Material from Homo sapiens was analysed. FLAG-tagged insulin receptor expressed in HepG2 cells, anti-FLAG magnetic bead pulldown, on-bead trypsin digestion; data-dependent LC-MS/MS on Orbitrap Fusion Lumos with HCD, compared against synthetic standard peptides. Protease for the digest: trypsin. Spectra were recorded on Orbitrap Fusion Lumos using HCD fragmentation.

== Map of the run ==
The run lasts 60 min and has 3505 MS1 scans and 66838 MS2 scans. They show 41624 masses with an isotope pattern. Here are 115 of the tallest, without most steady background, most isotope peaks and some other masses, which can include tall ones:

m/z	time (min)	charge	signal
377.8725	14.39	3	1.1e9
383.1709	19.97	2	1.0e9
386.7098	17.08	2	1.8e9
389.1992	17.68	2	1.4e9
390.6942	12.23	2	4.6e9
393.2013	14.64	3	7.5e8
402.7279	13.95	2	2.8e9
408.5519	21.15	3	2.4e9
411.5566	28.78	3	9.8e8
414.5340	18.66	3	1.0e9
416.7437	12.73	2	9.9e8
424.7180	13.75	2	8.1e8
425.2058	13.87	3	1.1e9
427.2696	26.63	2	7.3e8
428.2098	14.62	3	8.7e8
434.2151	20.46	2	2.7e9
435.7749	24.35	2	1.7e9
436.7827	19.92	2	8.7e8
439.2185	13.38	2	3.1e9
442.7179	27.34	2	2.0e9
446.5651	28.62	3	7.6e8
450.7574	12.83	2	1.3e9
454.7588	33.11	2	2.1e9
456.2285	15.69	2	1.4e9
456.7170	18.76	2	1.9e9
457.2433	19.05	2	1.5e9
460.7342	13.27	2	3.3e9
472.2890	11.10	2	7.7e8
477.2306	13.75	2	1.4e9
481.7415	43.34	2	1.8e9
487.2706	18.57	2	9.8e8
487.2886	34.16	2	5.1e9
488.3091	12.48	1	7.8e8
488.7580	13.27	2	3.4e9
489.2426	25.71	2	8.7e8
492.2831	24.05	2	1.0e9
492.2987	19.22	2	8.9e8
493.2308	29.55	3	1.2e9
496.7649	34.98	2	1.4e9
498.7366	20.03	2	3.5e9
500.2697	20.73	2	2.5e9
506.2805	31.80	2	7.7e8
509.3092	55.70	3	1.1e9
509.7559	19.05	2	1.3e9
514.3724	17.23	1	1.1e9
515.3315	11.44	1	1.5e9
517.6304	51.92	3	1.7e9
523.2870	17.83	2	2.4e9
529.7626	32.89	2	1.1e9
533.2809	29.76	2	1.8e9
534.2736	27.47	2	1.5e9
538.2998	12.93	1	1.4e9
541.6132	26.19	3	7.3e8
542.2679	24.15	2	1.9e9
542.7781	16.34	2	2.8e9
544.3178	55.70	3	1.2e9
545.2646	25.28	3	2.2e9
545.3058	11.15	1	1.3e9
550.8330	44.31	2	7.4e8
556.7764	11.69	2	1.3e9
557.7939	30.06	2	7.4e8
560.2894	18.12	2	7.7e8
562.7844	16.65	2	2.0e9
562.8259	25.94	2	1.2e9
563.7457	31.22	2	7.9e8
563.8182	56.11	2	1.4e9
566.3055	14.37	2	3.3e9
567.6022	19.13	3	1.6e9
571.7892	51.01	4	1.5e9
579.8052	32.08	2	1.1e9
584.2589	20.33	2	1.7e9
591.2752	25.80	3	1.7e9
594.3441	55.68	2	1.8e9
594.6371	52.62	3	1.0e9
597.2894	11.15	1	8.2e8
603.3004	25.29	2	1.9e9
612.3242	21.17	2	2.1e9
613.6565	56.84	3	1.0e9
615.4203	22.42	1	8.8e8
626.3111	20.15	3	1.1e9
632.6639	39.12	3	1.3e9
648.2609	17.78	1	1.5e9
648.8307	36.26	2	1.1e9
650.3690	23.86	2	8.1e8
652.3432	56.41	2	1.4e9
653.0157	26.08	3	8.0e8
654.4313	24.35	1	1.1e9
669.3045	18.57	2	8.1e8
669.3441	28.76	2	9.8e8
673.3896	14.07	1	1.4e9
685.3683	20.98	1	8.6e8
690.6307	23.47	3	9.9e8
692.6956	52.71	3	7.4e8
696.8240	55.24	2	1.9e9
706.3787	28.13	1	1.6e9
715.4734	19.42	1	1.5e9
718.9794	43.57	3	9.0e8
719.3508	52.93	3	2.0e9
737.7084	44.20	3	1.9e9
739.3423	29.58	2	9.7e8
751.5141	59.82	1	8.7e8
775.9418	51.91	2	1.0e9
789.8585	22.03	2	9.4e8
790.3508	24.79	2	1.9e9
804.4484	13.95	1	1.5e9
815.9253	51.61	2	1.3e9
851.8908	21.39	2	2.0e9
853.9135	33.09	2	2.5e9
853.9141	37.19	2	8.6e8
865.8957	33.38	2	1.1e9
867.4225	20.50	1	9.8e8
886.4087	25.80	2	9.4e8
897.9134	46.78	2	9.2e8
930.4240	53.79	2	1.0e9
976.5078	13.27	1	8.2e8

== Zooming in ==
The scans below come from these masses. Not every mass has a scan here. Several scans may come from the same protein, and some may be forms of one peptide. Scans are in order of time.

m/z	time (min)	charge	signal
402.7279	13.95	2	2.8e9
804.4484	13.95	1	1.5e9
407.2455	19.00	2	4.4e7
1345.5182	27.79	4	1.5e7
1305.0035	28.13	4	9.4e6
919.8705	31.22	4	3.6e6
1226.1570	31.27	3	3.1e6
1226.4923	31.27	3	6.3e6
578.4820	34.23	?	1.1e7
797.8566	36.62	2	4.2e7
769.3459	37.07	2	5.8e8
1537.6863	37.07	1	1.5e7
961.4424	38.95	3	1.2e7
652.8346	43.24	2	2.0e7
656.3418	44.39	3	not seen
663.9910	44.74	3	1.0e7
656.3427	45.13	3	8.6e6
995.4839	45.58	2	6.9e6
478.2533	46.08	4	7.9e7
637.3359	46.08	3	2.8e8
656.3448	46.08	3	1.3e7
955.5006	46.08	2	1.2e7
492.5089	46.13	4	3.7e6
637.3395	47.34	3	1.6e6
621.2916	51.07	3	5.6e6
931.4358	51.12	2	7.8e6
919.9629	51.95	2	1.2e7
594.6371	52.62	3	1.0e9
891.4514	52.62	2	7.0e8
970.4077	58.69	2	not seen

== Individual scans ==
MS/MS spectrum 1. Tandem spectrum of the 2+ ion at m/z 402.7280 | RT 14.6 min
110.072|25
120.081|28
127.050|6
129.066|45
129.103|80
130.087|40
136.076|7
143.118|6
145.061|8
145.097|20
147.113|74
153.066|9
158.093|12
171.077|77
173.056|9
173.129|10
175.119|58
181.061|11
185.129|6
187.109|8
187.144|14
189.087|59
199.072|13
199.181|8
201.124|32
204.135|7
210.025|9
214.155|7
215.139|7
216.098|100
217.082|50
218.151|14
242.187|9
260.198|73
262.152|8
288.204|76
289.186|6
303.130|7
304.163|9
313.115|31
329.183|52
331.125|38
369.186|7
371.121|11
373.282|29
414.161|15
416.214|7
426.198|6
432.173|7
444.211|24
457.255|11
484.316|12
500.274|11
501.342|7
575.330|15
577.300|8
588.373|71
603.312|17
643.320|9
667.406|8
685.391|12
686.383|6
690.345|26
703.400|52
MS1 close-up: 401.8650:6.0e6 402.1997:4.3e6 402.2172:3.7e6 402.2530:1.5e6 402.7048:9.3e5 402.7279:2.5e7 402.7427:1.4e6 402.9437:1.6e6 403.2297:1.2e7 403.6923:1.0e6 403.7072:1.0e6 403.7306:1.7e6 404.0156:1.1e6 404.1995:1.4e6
Fragment assignments: y1-H2O+ 129.103, y1-NH3+ 130.087, y1+ 147.113, a2+ 189.087, b2-H2O+ 199.072, b2+ 217.082, y2-H2O+ 242.187, y2+ 260.198, internal DSQ-H2O 313.115, internal SQI 329.183, internal DSQ 331.125, y3+ 373.282, b4-H2O+ 414.161, b4+ 432.173, internal DSQI 444.211, y4-NH3+ 484.316, y4+ 501.342, y5+ 588.373, y6-H2O+ 685.391, y6+ 703.400
ID: TDSQILK - 0.99
From: Insulin receptor (INSR, P06213) (or a close relative)

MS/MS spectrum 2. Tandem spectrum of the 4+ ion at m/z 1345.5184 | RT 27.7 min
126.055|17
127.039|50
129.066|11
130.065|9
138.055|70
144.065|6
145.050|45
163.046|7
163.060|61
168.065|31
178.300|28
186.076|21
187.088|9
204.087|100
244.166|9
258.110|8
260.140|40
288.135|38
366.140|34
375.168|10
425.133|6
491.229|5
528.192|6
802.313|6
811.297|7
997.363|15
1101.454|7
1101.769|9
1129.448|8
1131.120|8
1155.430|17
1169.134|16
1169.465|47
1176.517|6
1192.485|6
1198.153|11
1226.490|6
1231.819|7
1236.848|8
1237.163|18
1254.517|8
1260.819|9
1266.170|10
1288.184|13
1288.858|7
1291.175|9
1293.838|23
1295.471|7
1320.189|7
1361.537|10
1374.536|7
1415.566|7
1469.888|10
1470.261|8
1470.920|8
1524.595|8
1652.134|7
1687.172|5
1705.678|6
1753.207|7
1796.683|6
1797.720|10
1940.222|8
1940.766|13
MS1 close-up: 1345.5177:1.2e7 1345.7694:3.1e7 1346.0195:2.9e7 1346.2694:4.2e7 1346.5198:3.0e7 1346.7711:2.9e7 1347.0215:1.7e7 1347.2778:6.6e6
Fragment assignments: internal AG 129.066, HexNAc fragment oxonium 138.055, HexNAc fragment oxonium 144.065, HexNAc-2H2O oxonium 168.065, HexNAc-H2O oxonium 186.076, HexNAc oxonium 204.087, y2+ 244.166, internal AGE 258.110, a2+ 260.140, b2+ 288.135, HexHexNAc oxonium 366.140, b3+ 375.168, y4+ 491.229, Hex2HexNAc oxonium 528.192, y6+ 811.297, y8+ 997.363, y28+++ 1101.454, y10+ 1155.430, y30+++ 1192.485, Y1+++ 1293.838, Y2+++ 1361.537, b12-NH3+ 1374.536, Y3+++ 1415.566
ID: TWSPPFESEDSQKHN[Glycan:HexNAc2Hex8]QSEYEDSAGEC[Carbamidomethyl]C[Carbamidomethyl]SC[Carbamidomethyl]PK - 0.90
From: Insulin receptor (INSR, P06213)

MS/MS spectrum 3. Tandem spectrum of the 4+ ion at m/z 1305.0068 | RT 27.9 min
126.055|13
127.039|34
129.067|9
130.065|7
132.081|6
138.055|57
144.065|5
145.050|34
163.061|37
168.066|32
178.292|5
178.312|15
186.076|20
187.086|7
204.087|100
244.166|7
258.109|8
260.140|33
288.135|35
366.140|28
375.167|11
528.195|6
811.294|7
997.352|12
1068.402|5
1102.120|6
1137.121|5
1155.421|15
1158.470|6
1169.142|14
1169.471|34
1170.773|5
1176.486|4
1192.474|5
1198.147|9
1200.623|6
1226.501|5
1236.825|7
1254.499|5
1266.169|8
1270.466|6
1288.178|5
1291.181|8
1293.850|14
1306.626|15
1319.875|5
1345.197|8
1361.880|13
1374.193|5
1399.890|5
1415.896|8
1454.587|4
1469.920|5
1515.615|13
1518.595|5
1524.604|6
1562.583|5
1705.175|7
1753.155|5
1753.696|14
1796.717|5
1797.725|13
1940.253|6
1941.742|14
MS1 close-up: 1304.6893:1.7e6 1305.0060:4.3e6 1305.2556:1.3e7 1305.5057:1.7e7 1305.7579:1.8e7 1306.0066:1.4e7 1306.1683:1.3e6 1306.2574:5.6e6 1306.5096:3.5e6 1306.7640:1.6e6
Fragment assignments: no assignments
ID: unknown

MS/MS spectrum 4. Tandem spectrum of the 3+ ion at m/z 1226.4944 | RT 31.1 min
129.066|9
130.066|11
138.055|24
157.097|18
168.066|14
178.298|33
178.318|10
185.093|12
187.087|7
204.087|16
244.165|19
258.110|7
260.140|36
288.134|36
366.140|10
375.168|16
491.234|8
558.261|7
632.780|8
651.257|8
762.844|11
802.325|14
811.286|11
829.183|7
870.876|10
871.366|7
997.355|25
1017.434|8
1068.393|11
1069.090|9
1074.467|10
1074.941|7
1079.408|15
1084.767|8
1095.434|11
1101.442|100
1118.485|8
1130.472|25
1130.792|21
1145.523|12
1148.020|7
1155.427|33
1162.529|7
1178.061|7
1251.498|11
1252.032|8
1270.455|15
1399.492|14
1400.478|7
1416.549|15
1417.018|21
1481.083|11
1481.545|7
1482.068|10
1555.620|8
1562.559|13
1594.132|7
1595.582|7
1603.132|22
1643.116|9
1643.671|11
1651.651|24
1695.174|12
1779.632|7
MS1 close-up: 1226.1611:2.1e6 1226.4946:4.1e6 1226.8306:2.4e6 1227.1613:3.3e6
Fragment assignments: internal AG 129.066, internal SP-CO 157.097, internal SP 185.093, y2+ 244.165, internal AGE 258.110, a2+ 260.140, b2+ 288.134, b3+ 375.168, y4+ 491.234, internal PPFES 558.261, y5+ 651.257, y6+ 811.286, y8+ 997.355, y9+ 1068.393, y18++ 1079.408, y28+++ 1101.442, b19-H2O++ 1130.472, y10+ 1155.427, y11+ 1270.455, y12+ 1399.492, y24++ 1416.549, y25++ 1481.083, y13+ 1562.559, y27-H2O++ 1594.132, y27++ 1603.132, y28-NH3++ 1643.116, y28++ 1651.651, y29++ 1695.174
ID: TWSPPFESEDSQKHNQSEYEDSAGEC[Carbamidomethyl]C[Carbamidomethyl]SC[Carbamidomethyl]PK picked at isotope +1 - 0.99
From: Insulin receptor (INSR, P06213)

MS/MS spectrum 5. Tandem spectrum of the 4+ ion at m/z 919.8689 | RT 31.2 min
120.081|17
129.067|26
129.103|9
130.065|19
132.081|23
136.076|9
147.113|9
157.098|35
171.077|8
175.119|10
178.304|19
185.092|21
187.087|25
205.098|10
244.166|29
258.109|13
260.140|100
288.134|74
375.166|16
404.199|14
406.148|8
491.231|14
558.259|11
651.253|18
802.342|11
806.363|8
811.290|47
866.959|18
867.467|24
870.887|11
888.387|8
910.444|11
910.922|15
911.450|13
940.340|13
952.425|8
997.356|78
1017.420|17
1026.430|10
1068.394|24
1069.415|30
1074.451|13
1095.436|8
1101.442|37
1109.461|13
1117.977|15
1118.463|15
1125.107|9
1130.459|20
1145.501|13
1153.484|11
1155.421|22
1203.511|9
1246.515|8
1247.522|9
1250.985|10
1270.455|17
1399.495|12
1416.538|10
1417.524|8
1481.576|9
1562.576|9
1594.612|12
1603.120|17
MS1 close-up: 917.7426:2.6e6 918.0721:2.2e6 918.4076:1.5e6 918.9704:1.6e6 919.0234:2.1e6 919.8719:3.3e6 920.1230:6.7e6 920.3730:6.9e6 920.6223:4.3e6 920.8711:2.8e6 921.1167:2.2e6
Fragment assignments: immonium F 120.081, internal AG 129.067, y1-H2O+ 129.103, immonium Y 136.076, y1+ 147.113, internal SP-CO 157.098, internal SP 185.092, y2+ 244.166, internal AGE 258.109, a2+ 260.140, b2+ 288.134, b3+ 375.166, y3+ 404.199, y6++ 406.148, y4+ 491.231, internal PPFES 558.259, y5+ 651.253, y6+ 811.290, y7+ 940.340, y8+ 997.356, y9+ 1068.394, y28+++ 1101.442, y29+++ 1130.459, y10+ 1155.421, y21++ 1250.985, y11+ 1270.455, y12+ 1399.495, y24++ 1416.538, y13+ 1562.576, y27-NH3++ 1594.612, y27++ 1603.120
ID: TWSPPFESEDSQKHNQSEYEDSAGEC[Carbamidomethyl]C[Carbamidomethyl]SC[Carbamidomethyl]PK - 0.99
From: Insulin receptor (INSR, P06213)

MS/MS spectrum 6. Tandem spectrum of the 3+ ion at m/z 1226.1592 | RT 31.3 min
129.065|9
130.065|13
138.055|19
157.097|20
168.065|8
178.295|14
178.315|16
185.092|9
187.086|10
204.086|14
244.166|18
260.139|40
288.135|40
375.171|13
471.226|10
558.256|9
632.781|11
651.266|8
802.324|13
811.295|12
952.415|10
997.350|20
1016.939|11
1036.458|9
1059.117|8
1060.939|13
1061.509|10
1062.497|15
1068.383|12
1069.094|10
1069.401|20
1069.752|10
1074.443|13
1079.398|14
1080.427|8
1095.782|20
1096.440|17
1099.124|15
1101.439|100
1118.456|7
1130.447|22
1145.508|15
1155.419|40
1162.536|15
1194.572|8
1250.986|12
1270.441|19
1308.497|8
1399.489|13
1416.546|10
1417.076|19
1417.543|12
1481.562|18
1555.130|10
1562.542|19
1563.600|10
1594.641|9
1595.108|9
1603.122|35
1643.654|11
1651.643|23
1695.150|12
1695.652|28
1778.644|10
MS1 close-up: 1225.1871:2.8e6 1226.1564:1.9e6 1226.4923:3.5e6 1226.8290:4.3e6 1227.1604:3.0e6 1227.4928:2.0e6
The same neutral mass as scan 5, in a different charge state and at about the same time. The peaks in common include scan 5's y11+, y12+, y13+, y21++, y24++, y27++, y28+++ and y29+++.
Fragment assignments: y2+ 244.166, a2+ 260.139, b2+ 288.135, b3+ 375.171, internal PPFE 471.226, internal PPFES 558.256, y5+ 651.266, y6+ 811.295, y8+ 997.350, y9+ 1068.383, y18++ 1079.398, y28+++ 1101.439, y29+++ 1130.447, y10+ 1155.419, y21++ 1250.986, y11+ 1270.441, y22++ 1308.497, y12+ 1399.489, y24++ 1416.546, y13+ 1562.542, y27-NH3++ 1594.641, y27++ 1603.122, y28++ 1651.643, y29++ 1695.150, y29++ iso1 1695.652, y15+ 1778.644
ID: TWSPPFESEDSQKHNQSEYEDSAGEC[Carbamidomethyl]C[Carbamidomethyl]SC[Carbamidomethyl]PK - 0.99
From: Insulin receptor (INSR, P06213)

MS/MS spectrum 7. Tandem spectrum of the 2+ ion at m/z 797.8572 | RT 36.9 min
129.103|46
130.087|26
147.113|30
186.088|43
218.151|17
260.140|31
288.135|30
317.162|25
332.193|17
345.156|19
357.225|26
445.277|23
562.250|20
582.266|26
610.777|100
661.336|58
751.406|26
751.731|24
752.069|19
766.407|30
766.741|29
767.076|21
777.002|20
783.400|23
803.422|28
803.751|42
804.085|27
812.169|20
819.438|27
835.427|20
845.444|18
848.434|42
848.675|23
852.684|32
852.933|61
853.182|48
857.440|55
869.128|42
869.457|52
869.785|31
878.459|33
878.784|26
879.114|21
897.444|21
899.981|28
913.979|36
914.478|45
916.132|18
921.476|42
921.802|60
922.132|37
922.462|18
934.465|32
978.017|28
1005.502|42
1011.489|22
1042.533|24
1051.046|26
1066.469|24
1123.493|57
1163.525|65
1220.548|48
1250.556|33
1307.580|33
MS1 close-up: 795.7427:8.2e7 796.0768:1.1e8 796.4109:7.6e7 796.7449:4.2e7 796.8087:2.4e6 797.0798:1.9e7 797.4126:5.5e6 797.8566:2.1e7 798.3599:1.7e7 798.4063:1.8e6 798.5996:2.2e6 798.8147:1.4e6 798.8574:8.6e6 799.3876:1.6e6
Fragment assignments: y1-H2O+ 129.103, y1-NH3+ 130.087, y1+ 147.113, a2+ 260.140, b2+ 288.135, y9++ 562.250, y10++ 610.777, y9+ 1123.493, y10+ 1220.548, y11+ 1307.580
ID: TWSPPFESED[Carbamidomethyl]SQK - 0.20; or TWSPPFESE[Carbamidomethyl]DSQK - 0.10; or TWSPPFE[Carbamidomethyl]SEDSQK - 0.10
Localization is not certain.
From: Insulin receptor (INSR, P06213), if the peptide is right

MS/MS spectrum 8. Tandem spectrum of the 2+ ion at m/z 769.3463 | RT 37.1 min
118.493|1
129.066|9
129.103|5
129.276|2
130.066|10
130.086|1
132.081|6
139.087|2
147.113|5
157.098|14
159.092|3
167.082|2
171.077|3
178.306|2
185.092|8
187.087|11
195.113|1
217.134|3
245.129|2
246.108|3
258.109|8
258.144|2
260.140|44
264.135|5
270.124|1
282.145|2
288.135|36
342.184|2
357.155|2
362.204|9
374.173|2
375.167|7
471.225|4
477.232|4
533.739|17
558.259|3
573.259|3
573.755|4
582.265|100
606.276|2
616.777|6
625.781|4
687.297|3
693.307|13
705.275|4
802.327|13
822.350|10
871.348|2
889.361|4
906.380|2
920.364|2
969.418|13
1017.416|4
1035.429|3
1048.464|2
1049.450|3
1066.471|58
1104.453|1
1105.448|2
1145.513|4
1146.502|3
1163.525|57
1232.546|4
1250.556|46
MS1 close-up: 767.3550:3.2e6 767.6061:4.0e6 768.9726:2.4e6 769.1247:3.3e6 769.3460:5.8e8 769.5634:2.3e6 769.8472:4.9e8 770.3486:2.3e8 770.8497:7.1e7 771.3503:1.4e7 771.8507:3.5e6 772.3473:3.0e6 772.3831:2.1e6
Against scan 5, this peptide measures about 2138.77 Da lighter. Recurring here: scan 5's b2+, b3+ and y1+. Shifted by that mass, divided by the ion's charge: that scan's y27++ to 533.739 (y9++ here).
Fragment assignments: y1-H2O+ 129.103, y1-NH3+ 130.086, y1+ 147.113, internal SP-CO 157.098, immonium W 159.092, internal SP-H2O 167.082, internal SP 185.092, internal PP 195.113, internal PF-CO 217.134, internal PF 245.129, y2-NH3+ 258.144, a2+ 260.140, internal SPP-H2O 264.135, b2-H2O+ 270.124, internal SPP 282.145, b2+ 288.135, internal PPF 342.184, b3-H2O+ 357.155, y3+ 362.204, internal PFE 374.173, b3+ 375.167, internal PPFE 471.225, y4+ 477.232, y9++ 533.739, internal PPFES 558.259, y10-H2O++ 573.259, y10-NH3++ 573.755, y10++ 582.265, y5+ 606.276, y11-H2O++ 616.777, y11++ 625.781, internal PPFESE 687.297, y6+ 693.307, internal PFESED 705.275, y7+ 822.350, y8+ 969.418, y9-H2O+ 1048.464, y9-NH3+ 1049.450, y9+ 1066.471, y10-H2O+ 1145.513, y10-NH3+ 1146.502, y10+ 1163.525, y11-H2O+ 1232.546, y11+ 1250.556
ID: TWSPPFESEDSQK - 0.99
From: Insulin receptor (INSR, P06213)

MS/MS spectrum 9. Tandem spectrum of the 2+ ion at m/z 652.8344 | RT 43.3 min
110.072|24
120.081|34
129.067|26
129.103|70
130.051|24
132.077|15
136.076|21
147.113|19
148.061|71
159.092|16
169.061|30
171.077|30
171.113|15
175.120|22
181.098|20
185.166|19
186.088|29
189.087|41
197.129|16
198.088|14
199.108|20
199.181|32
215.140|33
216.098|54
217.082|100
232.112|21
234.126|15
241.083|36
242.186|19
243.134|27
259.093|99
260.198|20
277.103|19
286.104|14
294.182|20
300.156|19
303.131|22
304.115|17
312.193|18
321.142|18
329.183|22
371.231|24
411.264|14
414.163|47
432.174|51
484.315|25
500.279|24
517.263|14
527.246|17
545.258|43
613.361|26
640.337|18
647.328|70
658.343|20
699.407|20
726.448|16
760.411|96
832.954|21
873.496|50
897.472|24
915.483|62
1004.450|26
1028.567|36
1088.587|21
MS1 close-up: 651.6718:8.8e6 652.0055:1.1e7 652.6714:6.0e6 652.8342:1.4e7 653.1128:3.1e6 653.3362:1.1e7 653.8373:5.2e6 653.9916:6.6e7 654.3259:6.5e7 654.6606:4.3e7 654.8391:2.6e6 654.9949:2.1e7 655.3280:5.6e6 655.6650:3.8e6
Compared with scan 1, this peptide measures about 500.21 Da heavier. The peaks in common include scan 1's b2+ and b4+. Shifted by that mass: scan 1's y1+ to 647.328 (y5+ here), y2+ to 760.411 (y6+ here), y3+ to 873.496 (y7+ here), y5+ to 1088.587 (y9+ here).
Fragment assignments: y1-H2O+ 130.051, y1+ 148.061, a2+ 189.087, internal SQ-H2O 198.088, internal EL-CO 215.140, internal SQ 216.098, b2+ 217.082, internal LK 242.186, internal EL 243.134, y2-H2O+ 259.093, y2+ 277.103, b3-H2O+ 286.104, b3+ 304.115, internal SQI 329.183, internal LKE 371.231, b4-H2O+ 414.163, b4+ 432.174, internal ILKE 484.315, a5+ 517.263, b5-H2O+ 527.246, b5+ 545.258, b6-H2O+ 640.337, y5+ 647.328, b6+ 658.343, y6+ 760.411, y7+ 873.496, b8-H2O+ 897.472, b8+ 915.483, b9+ 1028.567, y9+ 1088.587
ID: TDSQILKELEE - 0.99
From: Insulin receptor (INSR, P06213)

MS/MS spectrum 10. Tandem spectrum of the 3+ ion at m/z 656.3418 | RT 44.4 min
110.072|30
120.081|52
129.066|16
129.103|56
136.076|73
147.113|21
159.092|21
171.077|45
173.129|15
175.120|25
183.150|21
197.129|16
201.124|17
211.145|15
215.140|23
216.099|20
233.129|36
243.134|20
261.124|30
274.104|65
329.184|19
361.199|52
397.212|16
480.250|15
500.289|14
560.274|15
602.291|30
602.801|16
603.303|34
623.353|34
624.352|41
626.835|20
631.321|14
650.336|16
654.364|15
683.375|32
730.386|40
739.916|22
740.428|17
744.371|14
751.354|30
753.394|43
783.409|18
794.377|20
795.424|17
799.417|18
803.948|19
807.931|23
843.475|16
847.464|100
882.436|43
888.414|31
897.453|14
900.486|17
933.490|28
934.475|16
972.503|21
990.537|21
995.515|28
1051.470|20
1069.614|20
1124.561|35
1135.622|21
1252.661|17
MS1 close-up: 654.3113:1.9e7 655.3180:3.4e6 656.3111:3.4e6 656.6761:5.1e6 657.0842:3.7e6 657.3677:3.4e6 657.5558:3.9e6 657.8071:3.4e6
Fragment assignments: immonium F 120.081, y1-H2O+ 129.103, y1+ 147.113, b2+ 274.104, internal SQI 329.184, y5+ 624.352, y10++ 626.835, prec-H2O+++ 650.336, y11++ 683.375, y12++ 739.916, y6+ 753.394, y13-NH3++ 795.424, y13++ 803.948, y14++ 847.464, y7+ 882.436, y15++ 933.490, b8+ 972.503, y8+ 995.515, y9+ 1124.561, y10+ 1252.661
ID: TD[Carbamidomethyl]SQILKELEESSFRK - 0.90
From: Insulin receptor (INSR, P06213)

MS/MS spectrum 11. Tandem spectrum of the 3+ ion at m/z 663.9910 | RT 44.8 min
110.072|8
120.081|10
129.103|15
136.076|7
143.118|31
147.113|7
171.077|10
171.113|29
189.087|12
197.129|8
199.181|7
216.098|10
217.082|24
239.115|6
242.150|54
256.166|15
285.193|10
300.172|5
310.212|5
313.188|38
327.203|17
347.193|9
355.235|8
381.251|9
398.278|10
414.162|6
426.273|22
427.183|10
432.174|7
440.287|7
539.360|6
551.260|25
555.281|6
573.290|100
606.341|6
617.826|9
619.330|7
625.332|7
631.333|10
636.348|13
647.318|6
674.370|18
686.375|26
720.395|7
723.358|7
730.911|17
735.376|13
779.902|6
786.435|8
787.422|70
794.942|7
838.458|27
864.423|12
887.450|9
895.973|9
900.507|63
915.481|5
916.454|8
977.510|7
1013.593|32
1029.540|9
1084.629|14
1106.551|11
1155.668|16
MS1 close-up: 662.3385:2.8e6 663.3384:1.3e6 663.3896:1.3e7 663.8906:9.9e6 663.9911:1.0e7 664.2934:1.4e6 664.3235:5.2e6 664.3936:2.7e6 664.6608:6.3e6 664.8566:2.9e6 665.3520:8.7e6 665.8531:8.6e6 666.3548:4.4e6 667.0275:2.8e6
Against scan 9, this peptide measures about 685.30 Da heavier. Recurring here: scan 9's b2+, b4+ and b8+.
Fragment assignments: immonium F 120.081, y1-H2O+ 129.103, y1+ 147.113, a2+ 189.087, b2+ 217.082, internal QIL 355.235, b4-H2O+ 414.162, b4+ 432.174, y5-H3PO4+ 606.341, y10-H3PO4++ 617.826, prec-H3PO4+++ 631.333, y11-H3PO4++ 674.370, y11++ 723.358, y12-H3PO4++ 730.911, y6-H3PO4+ 735.376, y12++ 779.902, b7+ 786.435, y13-H3PO4++ 794.942, y14-H3PO4++ 838.458, y7-H3PO4+ 864.423, y14++ 887.450, y15-H3PO4++ 895.973, b8+ 915.481, y8-H3PO4+ 977.510, y9-H3PO4+ 1106.551
ID: TDSQILKELEES[Phospho]SFRK - 0.50; or TDSQILKELEESS[Phospho]FRK - 0.45
Localization is not certain.
From: Insulin receptor (INSR, P06213)

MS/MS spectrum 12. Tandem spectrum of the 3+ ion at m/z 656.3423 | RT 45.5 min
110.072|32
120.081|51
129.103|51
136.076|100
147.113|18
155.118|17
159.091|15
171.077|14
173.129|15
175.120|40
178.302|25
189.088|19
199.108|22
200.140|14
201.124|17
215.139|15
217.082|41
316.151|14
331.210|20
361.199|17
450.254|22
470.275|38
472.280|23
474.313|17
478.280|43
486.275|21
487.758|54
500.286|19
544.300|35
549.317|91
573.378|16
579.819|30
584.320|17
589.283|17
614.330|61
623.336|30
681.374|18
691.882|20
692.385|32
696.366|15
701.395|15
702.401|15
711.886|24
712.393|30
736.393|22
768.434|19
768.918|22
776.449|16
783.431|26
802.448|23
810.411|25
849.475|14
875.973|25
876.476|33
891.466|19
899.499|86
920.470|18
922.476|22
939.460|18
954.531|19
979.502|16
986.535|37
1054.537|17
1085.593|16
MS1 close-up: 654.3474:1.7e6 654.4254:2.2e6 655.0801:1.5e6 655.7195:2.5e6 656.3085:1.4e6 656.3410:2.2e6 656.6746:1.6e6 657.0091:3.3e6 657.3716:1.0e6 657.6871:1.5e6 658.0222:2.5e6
Fragment assignments: no assignments
ID: no confident match

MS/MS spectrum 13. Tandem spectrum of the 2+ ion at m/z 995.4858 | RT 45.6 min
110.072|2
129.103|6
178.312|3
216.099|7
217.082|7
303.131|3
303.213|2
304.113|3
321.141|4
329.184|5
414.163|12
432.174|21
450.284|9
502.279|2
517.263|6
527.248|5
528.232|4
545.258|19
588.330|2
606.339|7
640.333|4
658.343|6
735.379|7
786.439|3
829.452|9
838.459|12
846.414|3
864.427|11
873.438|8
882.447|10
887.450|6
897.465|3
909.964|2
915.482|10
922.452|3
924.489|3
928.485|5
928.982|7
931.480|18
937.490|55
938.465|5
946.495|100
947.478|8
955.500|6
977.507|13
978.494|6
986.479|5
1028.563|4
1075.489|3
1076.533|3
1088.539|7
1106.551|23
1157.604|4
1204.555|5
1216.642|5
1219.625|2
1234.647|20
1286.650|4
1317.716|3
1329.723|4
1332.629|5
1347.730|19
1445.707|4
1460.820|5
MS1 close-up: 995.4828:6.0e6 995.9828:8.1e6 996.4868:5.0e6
Against scan 9, this peptide measures about 685.30 Da heavier. Recurring here: scan 9's b2+, b3+, b4+, b5+, b6+, b8+ and b9+. Shifted by that mass: scan 9's y5+ to 1332.629 (y10+ here), y6+ to 1445.707 (y11+ here).
Fragment assignments: y1-H2O+ 129.103, internal SQ 216.099, b2+ 217.082, y2+ 303.213, b3+ 304.113, internal SQI 329.184, b4-H2O+ 414.163, b4+ 432.174, y3+ 450.284, a5+ 517.263, b5-H2O+ 527.248, b5-NH3+ 528.232, b5+ 545.258, y5-H3PO4+ 606.339, b6-H2O+ 640.333, b6+ 658.343, y6-H3PO4+ 735.379, b7+ 786.439, y14-H3PO4++ 838.459, y7-H3PO4+ 864.427, b15-H3PO4++ 873.438, y14++ 887.450, b8-H2O+ 897.465, b8+ 915.482, prec-H3PO4++ 946.495, y8-H3PO4+ 977.507, prec-H2O++ 986.479, b9+ 1028.563, y8+ 1075.489, y9-H3PO4+ 1106.551, b10+ 1157.604, y10-H3PO4+ 1234.647, b11+ 1286.650, y10+ 1332.629, y11-H3PO4+ 1347.730, y11+ 1445.707, y12-H3PO4+ 1460.820
ID: TDSQILKELEESS[Phospho]FRK - 0.60; or TDSQILKELEES[Phospho]SFRK - 0.40
Localization is not certain.
From: Insulin receptor (INSR, P06213)

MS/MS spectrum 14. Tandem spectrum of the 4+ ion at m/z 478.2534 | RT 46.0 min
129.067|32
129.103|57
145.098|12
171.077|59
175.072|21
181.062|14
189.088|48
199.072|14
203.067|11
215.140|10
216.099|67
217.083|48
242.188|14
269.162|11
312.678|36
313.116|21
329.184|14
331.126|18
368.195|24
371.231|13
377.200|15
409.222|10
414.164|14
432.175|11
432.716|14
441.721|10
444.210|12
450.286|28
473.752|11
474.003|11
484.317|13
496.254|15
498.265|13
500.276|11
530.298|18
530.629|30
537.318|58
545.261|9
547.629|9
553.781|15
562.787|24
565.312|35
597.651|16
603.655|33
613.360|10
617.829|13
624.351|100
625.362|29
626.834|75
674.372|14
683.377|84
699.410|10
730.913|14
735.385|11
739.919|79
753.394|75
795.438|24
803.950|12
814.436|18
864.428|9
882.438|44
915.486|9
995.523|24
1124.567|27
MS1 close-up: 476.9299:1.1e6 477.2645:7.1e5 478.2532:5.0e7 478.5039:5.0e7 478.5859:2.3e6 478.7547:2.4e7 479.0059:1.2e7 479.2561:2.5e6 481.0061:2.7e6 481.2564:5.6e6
Relative to scan 10, the neutral mass is about 57.02 Da lighter. Shared peaks include scan 10's y6+, y7+, y8+, y9+, y10++, y11++, y12++ and y13++. Shifted by that mass: that scan's b2+ to 217.083, b8+ to 915.486.
Fragment assignments: y1-H2O+ 129.103, internal SS 175.072, a2+ 189.088, b2-H2O+ 199.072, internal DS 203.067, internal SQ 216.099, b2+ 217.083, internal LK 242.188, y4++ 269.162, y5++ 312.678, internal DSQ-H2O 313.116, internal SQI 329.184, internal DSQ 331.126, y6-H2O++ 368.195, internal LKE 371.231, y6++ 377.200, b4-H2O+ 414.164, b4+ 432.175, y7-H2O++ 432.716, y7++ 441.721, internal DSQI 444.210, y3+ 450.286, prec-H2O++++ 473.752, prec-NH3++++ 474.003, internal ILKE 484.317, y8++ 498.265, internal KELE 500.276, y4+ 537.318, b5+ 545.261, y9-H2O++ 553.781, y9++ 562.787, y14+++ 565.312, y15+++ 603.655, y10-H2O++ 617.829, y5+ 624.351, y10++ 626.834, y11-H2O++ 674.372, y11++ 683.377, y12-H2O++ 730.913, y6-H2O+ 735.385, y12++ 739.919, y6+ 753.394, y13-NH3++ 795.438, y13++ 803.950, y7-H2O+ 864.428, y7+ 882.438, b8+ 915.486, y8+ 995.523, y9+ 1124.567
ID: TDSQILKELEESSFRK - 0.99
From: Insulin receptor (INSR, P06213)

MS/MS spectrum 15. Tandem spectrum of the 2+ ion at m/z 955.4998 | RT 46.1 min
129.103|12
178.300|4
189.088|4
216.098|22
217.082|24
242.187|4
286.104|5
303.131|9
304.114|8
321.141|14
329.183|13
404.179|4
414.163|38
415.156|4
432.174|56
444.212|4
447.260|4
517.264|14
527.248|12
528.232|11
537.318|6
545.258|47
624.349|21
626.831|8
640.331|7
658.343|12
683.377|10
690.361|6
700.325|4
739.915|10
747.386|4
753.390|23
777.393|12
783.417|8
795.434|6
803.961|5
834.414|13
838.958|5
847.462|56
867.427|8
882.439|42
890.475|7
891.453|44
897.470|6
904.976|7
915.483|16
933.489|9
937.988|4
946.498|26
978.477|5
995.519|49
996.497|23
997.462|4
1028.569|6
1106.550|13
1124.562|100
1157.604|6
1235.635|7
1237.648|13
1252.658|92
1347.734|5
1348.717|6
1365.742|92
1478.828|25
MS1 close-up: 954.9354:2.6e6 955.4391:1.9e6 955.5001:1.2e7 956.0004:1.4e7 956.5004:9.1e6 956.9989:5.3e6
The same neutral mass as scan 14, in a different charge state and at about the same time. The peaks in common include scan 14's y5+, y6+, y7+, y8+, y9+, y10++, y11++ and y12++.
Fragment assignments: y1-H2O+ 129.103, a2+ 189.088, internal SQ 216.098, b2+ 217.082, internal LK 242.187, b3-H2O+ 286.104, b3+ 304.114, internal SQI 329.183, a4+ 404.179, b4-H2O+ 414.163, b4+ 432.174, internal DSQI 444.212, a5+ 517.264, b5-H2O+ 527.248, b5-NH3+ 528.232, y4+ 537.318, b5+ 545.258, y5+ 624.349, y10++ 626.831, b6-H2O+ 640.331, b6+ 658.343, y11++ 683.377, y12++ 739.915, y6+ 753.390, y13-NH3++ 795.434, y14++ 847.462, y7+ 882.439, b8-H2O+ 897.470, y15++ 904.976, b8+ 915.483, prec-H2O++ 946.498, y8+ 995.519, b9+ 1028.569, y9-H2O+ 1106.550, y9+ 1124.562, b10+ 1157.604, y10-NH3+ 1235.635, y10+ 1252.658, y11-H2O+ 1347.734, y11-NH3+ 1348.717, y11+ 1365.742, y12+ 1478.828
ID: TDSQILKELEESSFRK - 0.99
From: Insulin receptor (INSR, P06213)

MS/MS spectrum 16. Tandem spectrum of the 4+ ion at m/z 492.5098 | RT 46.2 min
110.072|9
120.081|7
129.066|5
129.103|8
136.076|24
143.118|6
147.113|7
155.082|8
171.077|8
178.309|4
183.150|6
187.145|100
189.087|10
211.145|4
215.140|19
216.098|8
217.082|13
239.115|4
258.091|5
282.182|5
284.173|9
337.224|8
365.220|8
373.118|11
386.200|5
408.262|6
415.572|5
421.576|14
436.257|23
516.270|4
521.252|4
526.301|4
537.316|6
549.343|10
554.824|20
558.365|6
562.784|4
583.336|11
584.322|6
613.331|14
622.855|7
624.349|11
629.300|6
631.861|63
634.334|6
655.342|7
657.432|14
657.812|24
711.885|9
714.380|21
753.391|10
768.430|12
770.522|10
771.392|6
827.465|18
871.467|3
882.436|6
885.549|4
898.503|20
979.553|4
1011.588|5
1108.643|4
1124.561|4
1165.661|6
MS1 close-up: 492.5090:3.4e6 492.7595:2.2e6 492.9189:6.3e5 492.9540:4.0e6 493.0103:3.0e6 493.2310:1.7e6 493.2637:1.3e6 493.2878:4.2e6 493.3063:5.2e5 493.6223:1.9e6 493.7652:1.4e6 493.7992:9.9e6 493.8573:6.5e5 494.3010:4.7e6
The same neutral mass as scan 10, in a different charge state, but 2 min later. A modification may sit on another residue here, which would move the fragments between the two sites. The peaks in common include scan 10's y1+, y5+, y6+, y7+ and y9+.
Fragment assignments: immonium F 120.081, y1-H2O+ 129.103, y1+ 147.113, a2+ 189.087, b2+ 217.082, y4+ 537.316, y9++ 562.784, y14+++ 584.322, y5+ 624.349, y10++ 655.342, y11++ 711.885, y6+ 753.391, y12++ 768.430, y7+ 882.436, y9+ 1124.561
ID: TDSQILK[Carbamidomethyl]ELEESSFRK - 0.85
From: Insulin receptor (INSR, P06213)

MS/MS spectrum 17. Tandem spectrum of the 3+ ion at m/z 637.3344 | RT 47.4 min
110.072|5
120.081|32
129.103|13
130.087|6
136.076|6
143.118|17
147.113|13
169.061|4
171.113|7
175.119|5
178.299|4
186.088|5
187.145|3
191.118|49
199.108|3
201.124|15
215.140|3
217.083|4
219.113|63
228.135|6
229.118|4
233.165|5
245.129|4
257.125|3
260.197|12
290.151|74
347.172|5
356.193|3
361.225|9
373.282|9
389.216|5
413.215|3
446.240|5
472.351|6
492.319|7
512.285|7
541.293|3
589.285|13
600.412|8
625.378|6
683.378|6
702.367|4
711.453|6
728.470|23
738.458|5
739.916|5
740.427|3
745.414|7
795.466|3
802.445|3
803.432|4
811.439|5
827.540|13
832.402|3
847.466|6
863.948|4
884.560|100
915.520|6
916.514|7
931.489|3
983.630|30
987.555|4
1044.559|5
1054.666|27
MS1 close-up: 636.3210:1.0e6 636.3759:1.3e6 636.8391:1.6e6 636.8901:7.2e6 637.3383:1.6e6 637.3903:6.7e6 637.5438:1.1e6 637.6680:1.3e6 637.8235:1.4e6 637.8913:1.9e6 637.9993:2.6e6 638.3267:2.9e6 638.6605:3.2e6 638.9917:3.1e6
The same neutral mass as scan 14, in a different charge state. Shared peaks include scan 14's b2+, y11++ and y12++.
Fragment assignments: immonium F 120.081, y1-H2O+ 129.103, y1-NH3+ 130.087, y1+ 147.113, b2+ 217.083, y11++ 683.378, y12++ 739.916, y14++ 847.466
ID: TDSQILKELEESSFRK - 0.90
From: Insulin receptor (INSR, P06213)
Probably mixed in: AFAVGVQQVLLK (2+, m/z 636.89): b2+ 219.113, y2+ 260.197, b3+ 290.151, y3+ 373.282, b5+ 446.240, y4+ 472.351, y5+ 600.412, y6+ 728.470, y7+ 827.540, y8+ 884.560, y9+ 983.630, y10+ 1054.666

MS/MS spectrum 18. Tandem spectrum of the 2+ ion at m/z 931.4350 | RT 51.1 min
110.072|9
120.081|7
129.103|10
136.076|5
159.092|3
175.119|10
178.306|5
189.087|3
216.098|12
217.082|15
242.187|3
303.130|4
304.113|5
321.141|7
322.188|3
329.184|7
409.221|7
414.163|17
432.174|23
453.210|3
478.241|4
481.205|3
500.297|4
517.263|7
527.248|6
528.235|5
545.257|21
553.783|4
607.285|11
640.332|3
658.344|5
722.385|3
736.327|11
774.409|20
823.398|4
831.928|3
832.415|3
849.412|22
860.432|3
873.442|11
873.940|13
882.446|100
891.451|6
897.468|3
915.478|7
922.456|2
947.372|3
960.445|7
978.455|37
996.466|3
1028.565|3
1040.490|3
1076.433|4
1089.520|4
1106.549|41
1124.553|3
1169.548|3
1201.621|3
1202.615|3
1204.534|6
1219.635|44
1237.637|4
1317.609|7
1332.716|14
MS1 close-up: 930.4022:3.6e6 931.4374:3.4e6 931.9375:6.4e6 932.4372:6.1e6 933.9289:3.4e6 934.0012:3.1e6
Against scan 14, this peptide measures about 48.13 Da lighter. Recurring here: that scan's b2+, b4+, b5+ and b8+. Shifted by that mass: that scan's y9+ to 1076.433 (y8+ here).
Fragment assignments: immonium F 120.081, y1+ 175.119, a2+ 189.087, internal SQ 216.098, b2+ 217.082, internal LK 242.187, b3+ 304.113, y2+ 322.188, internal SQI 329.184, y3+ 409.221, b4-H2O+ 414.163, b4+ 432.174, y4-H3PO4+ 478.241, a5+ 517.263, b5-H2O+ 527.248, b5-NH3+ 528.235, b5+ 545.257, y9-H3PO4++ 553.783, y5-H3PO4+ 607.285, b6-H2O+ 640.332, b6+ 658.344, y6-H3PO4+ 736.327, y13-H3PO4++ 774.409, y13++ 823.398, y14-H3PO4++ 831.928, y7-H3PO4+ 849.412, prec-H3PO4++ 882.446, b8-H2O+ 897.468, b8+ 915.478, y8-H3PO4+ 978.455, b9+ 1028.565, y8+ 1076.433, y9-H3PO4+ 1106.549, y9+ 1204.534, y10-H3PO4+ 1219.635, y10+ 1317.609, y11-H3PO4+ 1332.716
ID: TDSQILKELEES[Phospho]SFR - 0.95
From: Insulin receptor (INSR, P06213)

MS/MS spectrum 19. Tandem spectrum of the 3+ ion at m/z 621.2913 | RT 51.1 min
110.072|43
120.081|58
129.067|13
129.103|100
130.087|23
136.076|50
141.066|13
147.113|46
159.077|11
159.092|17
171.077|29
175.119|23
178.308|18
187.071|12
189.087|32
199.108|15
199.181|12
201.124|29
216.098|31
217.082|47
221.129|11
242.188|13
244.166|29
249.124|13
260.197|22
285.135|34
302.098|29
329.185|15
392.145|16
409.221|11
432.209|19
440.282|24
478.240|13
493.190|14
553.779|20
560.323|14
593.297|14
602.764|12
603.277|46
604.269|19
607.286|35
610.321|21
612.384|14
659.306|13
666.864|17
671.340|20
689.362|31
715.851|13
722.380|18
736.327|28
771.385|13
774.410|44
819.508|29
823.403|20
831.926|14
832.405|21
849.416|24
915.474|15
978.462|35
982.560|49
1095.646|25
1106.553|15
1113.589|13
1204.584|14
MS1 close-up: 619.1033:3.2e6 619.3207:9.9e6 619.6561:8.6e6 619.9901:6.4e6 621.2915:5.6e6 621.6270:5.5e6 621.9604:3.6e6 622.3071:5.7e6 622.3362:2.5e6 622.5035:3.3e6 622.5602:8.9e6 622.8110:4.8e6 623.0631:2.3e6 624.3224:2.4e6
The same neutral mass as scan 18, in a different charge state and at about the same time. Shared peaks include scan 18's b2+, b8+, y1+, y3+ and y13++.
Fragment assignments: immonium F 120.081, y1+ 175.119, a2+ 189.087, b2+ 217.082, internal SQI 329.185, y3+ 409.221, y4-H3PO4+ 478.240, y9-H3PO4++ 553.779, y9++ 602.764, y5-H3PO4+ 607.286, y10-H3PO4++ 610.321, y10++ 659.306, y11-H3PO4++ 666.864, y11++ 715.851, y6-H3PO4+ 736.327, y13-H3PO4++ 774.410, y13++ 823.403, y14-H3PO4++ 831.926, y7-H3PO4+ 849.416, b8+ 915.474, y8-H3PO4+ 978.462, y9-H3PO4+ 1106.553
ID: TDSQILKELEES[Phospho]SFR - 0.98
From: Insulin receptor (INSR, P06213)

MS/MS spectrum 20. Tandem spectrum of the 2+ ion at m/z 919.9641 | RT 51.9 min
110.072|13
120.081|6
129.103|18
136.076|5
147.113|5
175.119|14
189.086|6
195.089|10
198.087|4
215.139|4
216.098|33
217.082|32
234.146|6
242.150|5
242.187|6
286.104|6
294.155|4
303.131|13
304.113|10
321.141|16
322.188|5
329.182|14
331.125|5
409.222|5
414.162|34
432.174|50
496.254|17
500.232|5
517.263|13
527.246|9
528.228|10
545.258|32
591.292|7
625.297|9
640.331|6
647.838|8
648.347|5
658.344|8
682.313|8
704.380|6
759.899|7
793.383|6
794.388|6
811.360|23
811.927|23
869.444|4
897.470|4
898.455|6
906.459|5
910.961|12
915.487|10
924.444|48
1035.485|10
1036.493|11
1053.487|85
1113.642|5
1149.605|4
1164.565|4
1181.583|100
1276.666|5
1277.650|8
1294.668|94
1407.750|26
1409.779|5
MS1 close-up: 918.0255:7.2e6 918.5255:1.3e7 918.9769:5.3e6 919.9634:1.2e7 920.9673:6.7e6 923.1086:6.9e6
Fragment assignments: immonium F 120.081, y1+ 175.119, a2+ 189.086, internal SQ-H2O 198.087, internal SQ 216.098, b2+ 217.082, internal QI 242.150, internal LK 242.187, b3-H2O+ 286.104, b3+ 304.113, y2+ 322.188, internal SQI 329.182, internal DSQ 331.125, y3+ 409.222, b4-H2O+ 414.162, b4+ 432.174, y4+ 496.254, a5+ 517.263, y8++ 527.246, b5-NH3+ 528.228, b5+ 545.258, y9++ 591.292, y5+ 625.297, b6-H2O+ 640.331, y10++ 647.838, b6+ 658.344, y11++ 704.380, y12-NH3++ 759.899, y6+ 811.360, y13++ 811.927, y14++ 869.444, b8-H2O+ 897.470, b8-NH3+ 898.455, prec-H2O++ 910.961, b8+ 915.487, y7+ 924.444, y8-H2O+ 1035.485, y8-H2O+ iso1 1036.493, y8+ 1053.487, y9-NH3+ 1164.565, y9+ 1181.583, y10-H2O+ 1276.666, y10-NH3+ 1277.650, y10+ 1294.668, y11+ 1407.750
ID: TDSQILKELE[Carbamidomethyl]ESSFR - 0.45; or TDSQILKELEE[Carbamidomethyl]SSFR - 0.25
Localization is not certain.
From: Insulin receptor (INSR, P06213), if the peptide is right

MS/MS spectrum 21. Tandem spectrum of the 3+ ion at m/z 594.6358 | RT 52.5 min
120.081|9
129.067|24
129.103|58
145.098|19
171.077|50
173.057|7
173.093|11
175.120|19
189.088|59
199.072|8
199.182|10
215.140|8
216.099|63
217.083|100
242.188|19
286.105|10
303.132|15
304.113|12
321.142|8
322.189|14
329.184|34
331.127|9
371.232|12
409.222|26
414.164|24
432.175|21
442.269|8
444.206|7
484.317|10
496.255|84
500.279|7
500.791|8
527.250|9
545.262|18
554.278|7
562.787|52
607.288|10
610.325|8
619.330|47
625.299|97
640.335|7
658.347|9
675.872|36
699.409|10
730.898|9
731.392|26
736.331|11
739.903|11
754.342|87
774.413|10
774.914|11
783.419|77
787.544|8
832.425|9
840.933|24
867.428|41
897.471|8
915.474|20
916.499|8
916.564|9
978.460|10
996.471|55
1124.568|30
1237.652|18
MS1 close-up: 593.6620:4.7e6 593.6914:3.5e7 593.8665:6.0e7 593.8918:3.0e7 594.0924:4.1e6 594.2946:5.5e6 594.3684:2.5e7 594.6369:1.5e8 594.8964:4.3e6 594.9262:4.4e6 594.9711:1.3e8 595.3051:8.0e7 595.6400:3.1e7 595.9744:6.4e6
Compared with scan 19, the neutral mass is about 79.97 Da lighter. The peaks in common include that scan's b2+, y1+ and y3+. Moved by the same mass, divided by the ion's charge: that scan's y9++ to 562.787, y10++ to 619.330, y11++ to 675.872, y13++ to 783.419.
Fragment assignments: immonium F 120.081, y1+ 175.120, a2+ 189.088, b2-H2O+ 199.072, internal SQ 216.099, b2+ 217.083, internal LK 242.188, b3-H2O+ 286.105, b3+ 304.113, y2+ 322.189, internal SQI 329.184, internal DSQ 331.127, internal LKE 371.232, y3+ 409.222, b4-H2O+ 414.164, b4+ 432.175, internal SQIL 442.269, internal ILKE 484.317, y4+ 496.255, internal KELE 500.279, b5-H2O+ 527.250, b5+ 545.262, y9-NH3++ 554.278, y9++ 562.787, y5-H2O+ 607.288, y10-H2O++ 610.325, y10++ 619.330, y5+ 625.299, b6-H2O+ 640.335, b6+ 658.347, y11++ 675.872, y12-H2O++ 730.898, y12-NH3++ 731.392, y6-H2O+ 736.331, y12++ 739.903, y6+ 754.342, y13-H2O++ 774.413, y13-H2O++ iso1 774.914, y13++ 783.419, y14-NH3++ 832.425, y14++ 840.933, y7+ 867.428, b8-H2O+ 897.471, y8-H2O+ 978.460, y8+ 996.471, y9+ 1124.568, y10+ 1237.652
ID: TDSQILKELEESSFR - 0.99
From: Insulin receptor (INSR, P06213)

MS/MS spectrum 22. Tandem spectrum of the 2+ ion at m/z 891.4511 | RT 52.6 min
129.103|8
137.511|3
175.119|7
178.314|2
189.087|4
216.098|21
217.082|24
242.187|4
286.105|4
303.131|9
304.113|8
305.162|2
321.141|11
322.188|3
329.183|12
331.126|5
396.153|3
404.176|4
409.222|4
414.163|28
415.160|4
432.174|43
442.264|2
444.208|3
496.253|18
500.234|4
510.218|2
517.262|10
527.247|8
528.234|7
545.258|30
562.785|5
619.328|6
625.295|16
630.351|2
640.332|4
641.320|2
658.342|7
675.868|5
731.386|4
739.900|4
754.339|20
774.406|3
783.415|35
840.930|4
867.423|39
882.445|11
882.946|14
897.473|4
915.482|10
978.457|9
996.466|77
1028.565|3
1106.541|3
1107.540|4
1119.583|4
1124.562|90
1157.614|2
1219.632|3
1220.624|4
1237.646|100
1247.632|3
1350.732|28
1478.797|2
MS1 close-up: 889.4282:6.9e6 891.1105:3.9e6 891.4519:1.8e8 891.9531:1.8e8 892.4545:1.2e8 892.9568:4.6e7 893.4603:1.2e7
Same neutral mass as scan 21, at another charge and at about the same time. Shared peaks include that scan's y9+, y9++, y10+, y10++, y11++, y12++, y13++ and y14++.
Fragment assignments: y1+ 175.119, a2+ 189.087, internal SQ 216.098, b2+ 217.082, internal LK 242.187, b3-H2O+ 286.105, b3+ 304.113, y2-NH3+ 305.162, y2+ 322.188, internal SQI 329.183, internal DSQ 331.126, a4+ 404.176, y3+ 409.222, b4-H2O+ 414.163, b4+ 432.174, internal SQIL 442.264, internal DSQI 444.208, y4+ 496.253, a5+ 517.262, b5-H2O+ 527.247, b5-NH3+ 528.234, b5+ 545.258, y9++ 562.785, y10++ 619.328, y5+ 625.295, a6+ 630.351, b6-H2O+ 640.332, b6-NH3+ 641.320, b6+ 658.342, y11++ 675.868, y12-NH3++ 731.386, y12++ 739.900, y6+ 754.339, y13-H2O++ 774.406, y13++ 783.415, y14++ 840.930, y7+ 867.423, prec-H2O++ 882.445, prec-NH3++ 882.946, b8-H2O+ 897.473, b8+ 915.482, y8-H2O+ 978.457, y8+ 996.466, b9+ 1028.565, y9-H2O+ 1106.541, y9-NH3+ 1107.540, y9+ 1124.562, b10+ 1157.614, y10-H2O+ 1219.632, y10-NH3+ 1220.624, y10+ 1237.646, y11+ 1350.732, y12+ 1478.797
ID: TDSQILKELEESSFR - 0.99
From: Insulin receptor (INSR, P06213)

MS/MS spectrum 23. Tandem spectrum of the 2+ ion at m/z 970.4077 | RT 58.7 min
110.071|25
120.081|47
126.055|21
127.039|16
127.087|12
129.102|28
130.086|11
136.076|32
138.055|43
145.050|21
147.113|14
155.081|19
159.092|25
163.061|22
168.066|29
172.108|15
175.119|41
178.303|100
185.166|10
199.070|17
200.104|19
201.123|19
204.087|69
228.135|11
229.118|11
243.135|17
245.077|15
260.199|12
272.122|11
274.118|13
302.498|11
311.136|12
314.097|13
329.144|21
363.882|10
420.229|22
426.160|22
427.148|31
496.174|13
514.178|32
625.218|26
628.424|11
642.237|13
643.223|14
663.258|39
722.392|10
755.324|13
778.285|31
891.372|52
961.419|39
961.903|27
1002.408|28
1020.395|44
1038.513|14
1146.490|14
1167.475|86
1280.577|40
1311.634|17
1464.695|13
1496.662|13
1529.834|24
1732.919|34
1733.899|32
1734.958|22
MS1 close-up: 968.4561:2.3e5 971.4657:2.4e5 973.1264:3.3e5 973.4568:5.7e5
Fragment assignments: immonium F 120.081, y1-H2O+ 129.102, y1-NH3+ 130.086, immonium Y 136.076, y1+ 147.113, a2+ 172.108, b2+ 200.104, internal LD-CO 201.123, internal LD 229.118, internal EL 243.135, internal ED 245.077, y2+ 260.199, b3-H2O+ 311.136, b3+ 329.144, y3+ 420.229, b4-H2O+ 426.160, b4-NH3+ 427.148, b5-NH3+ 514.178, b6-H2O+ 642.237, b6-NH3+ 643.223, y4+ 663.258, b7-H2O+ 755.324, y5+ 778.285, y6+ 891.372, prec-NH3++ 961.903, y7-H2O+ 1002.408, y7+ 1020.395, y8+ 1167.475, y9+ 1280.577, y11+ 1496.662
ID: QAEDSELFELDY[Phospho]C[Carbamidomethyl]LK - 0.99
From: Insulin receptor (INSR, P06213)

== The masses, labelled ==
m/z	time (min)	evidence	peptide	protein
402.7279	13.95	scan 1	TDSQILK	INSR (or a close relative)
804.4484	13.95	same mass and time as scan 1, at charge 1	TDSQILK	INSR (or a close relative)
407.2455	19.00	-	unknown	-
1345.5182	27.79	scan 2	TWSPPFESEDSQKHN[Glycan:HexNAc2Hex8]QSEYEDSAGEC[Carbamidomethyl]C[Carbamidomethyl]SC[Carbamidomethyl]PK	INSR
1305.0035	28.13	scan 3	unknown	-
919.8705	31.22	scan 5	TWSPPFESEDSQKHNQSEYEDSAGEC[Carbamidomethyl]C[Carbamidomethyl]SC[Carbamidomethyl]PK	INSR
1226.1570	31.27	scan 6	TWSPPFESEDSQKHNQSEYEDSAGEC[Carbamidomethyl]C[Carbamidomethyl]SC[Carbamidomethyl]PK	INSR
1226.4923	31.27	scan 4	TWSPPFESEDSQKHNQSEYEDSAGEC[Carbamidomethyl]C[Carbamidomethyl]SC[Carbamidomethyl]PK picked at isotope +1	INSR
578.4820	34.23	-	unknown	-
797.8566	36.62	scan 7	TWSPPFESED[Carbamidomethyl]SQK (only a guess)	INSR, if the peptide is right
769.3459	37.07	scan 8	TWSPPFESEDSQK	INSR
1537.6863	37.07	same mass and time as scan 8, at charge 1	TWSPPFESEDSQK	INSR
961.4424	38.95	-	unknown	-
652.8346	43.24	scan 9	TDSQILKELEE	INSR
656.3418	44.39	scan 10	TD[Carbamidomethyl]SQILKELEESSFRK	INSR
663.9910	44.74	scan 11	TDSQILKELEES[Phospho]SFRK (site uncertain)	INSR
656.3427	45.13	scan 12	unknown	-
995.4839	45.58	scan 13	TDSQILKELEESS[Phospho]FRK (site uncertain)	INSR
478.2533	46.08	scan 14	TDSQILKELEESSFRK	INSR
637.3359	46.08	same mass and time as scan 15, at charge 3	TDSQILKELEESSFRK	INSR
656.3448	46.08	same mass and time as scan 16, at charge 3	TDSQILK[Carbamidomethyl]ELEESSFRK	INSR
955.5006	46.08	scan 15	TDSQILKELEESSFRK	INSR
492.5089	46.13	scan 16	TDSQILK[Carbamidomethyl]ELEESSFRK	INSR
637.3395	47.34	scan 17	TDSQILKELEESSFRK	INSR
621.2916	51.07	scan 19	TDSQILKELEES[Phospho]SFR	INSR
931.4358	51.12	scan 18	TDSQILKELEES[Phospho]SFR	INSR
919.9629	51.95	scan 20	TDSQILKELE[Carbamidomethyl]ESSFR (only a guess)	INSR, if the peptide is right
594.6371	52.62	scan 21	TDSQILKELEESSFR	INSR
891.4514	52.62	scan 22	TDSQILKELEESSFR	INSR
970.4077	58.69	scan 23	QAEDSELFELDY[Phospho]C[Carbamidomethyl]LK	INSR

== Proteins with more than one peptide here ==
- Scans 1, 2, 4, 5, 6, 8, 9, 10, 11, 13, 14, 15, 16, 17, 18, 19, 21, 22 and 23: 7 peptides of Insulin receptor (INSR, P06213). These scans cover residues 662-676 and 684-730 of its 1382 residues. 1 of the peptides could also come from a close relative. Scans 7 and 20 may belong here too.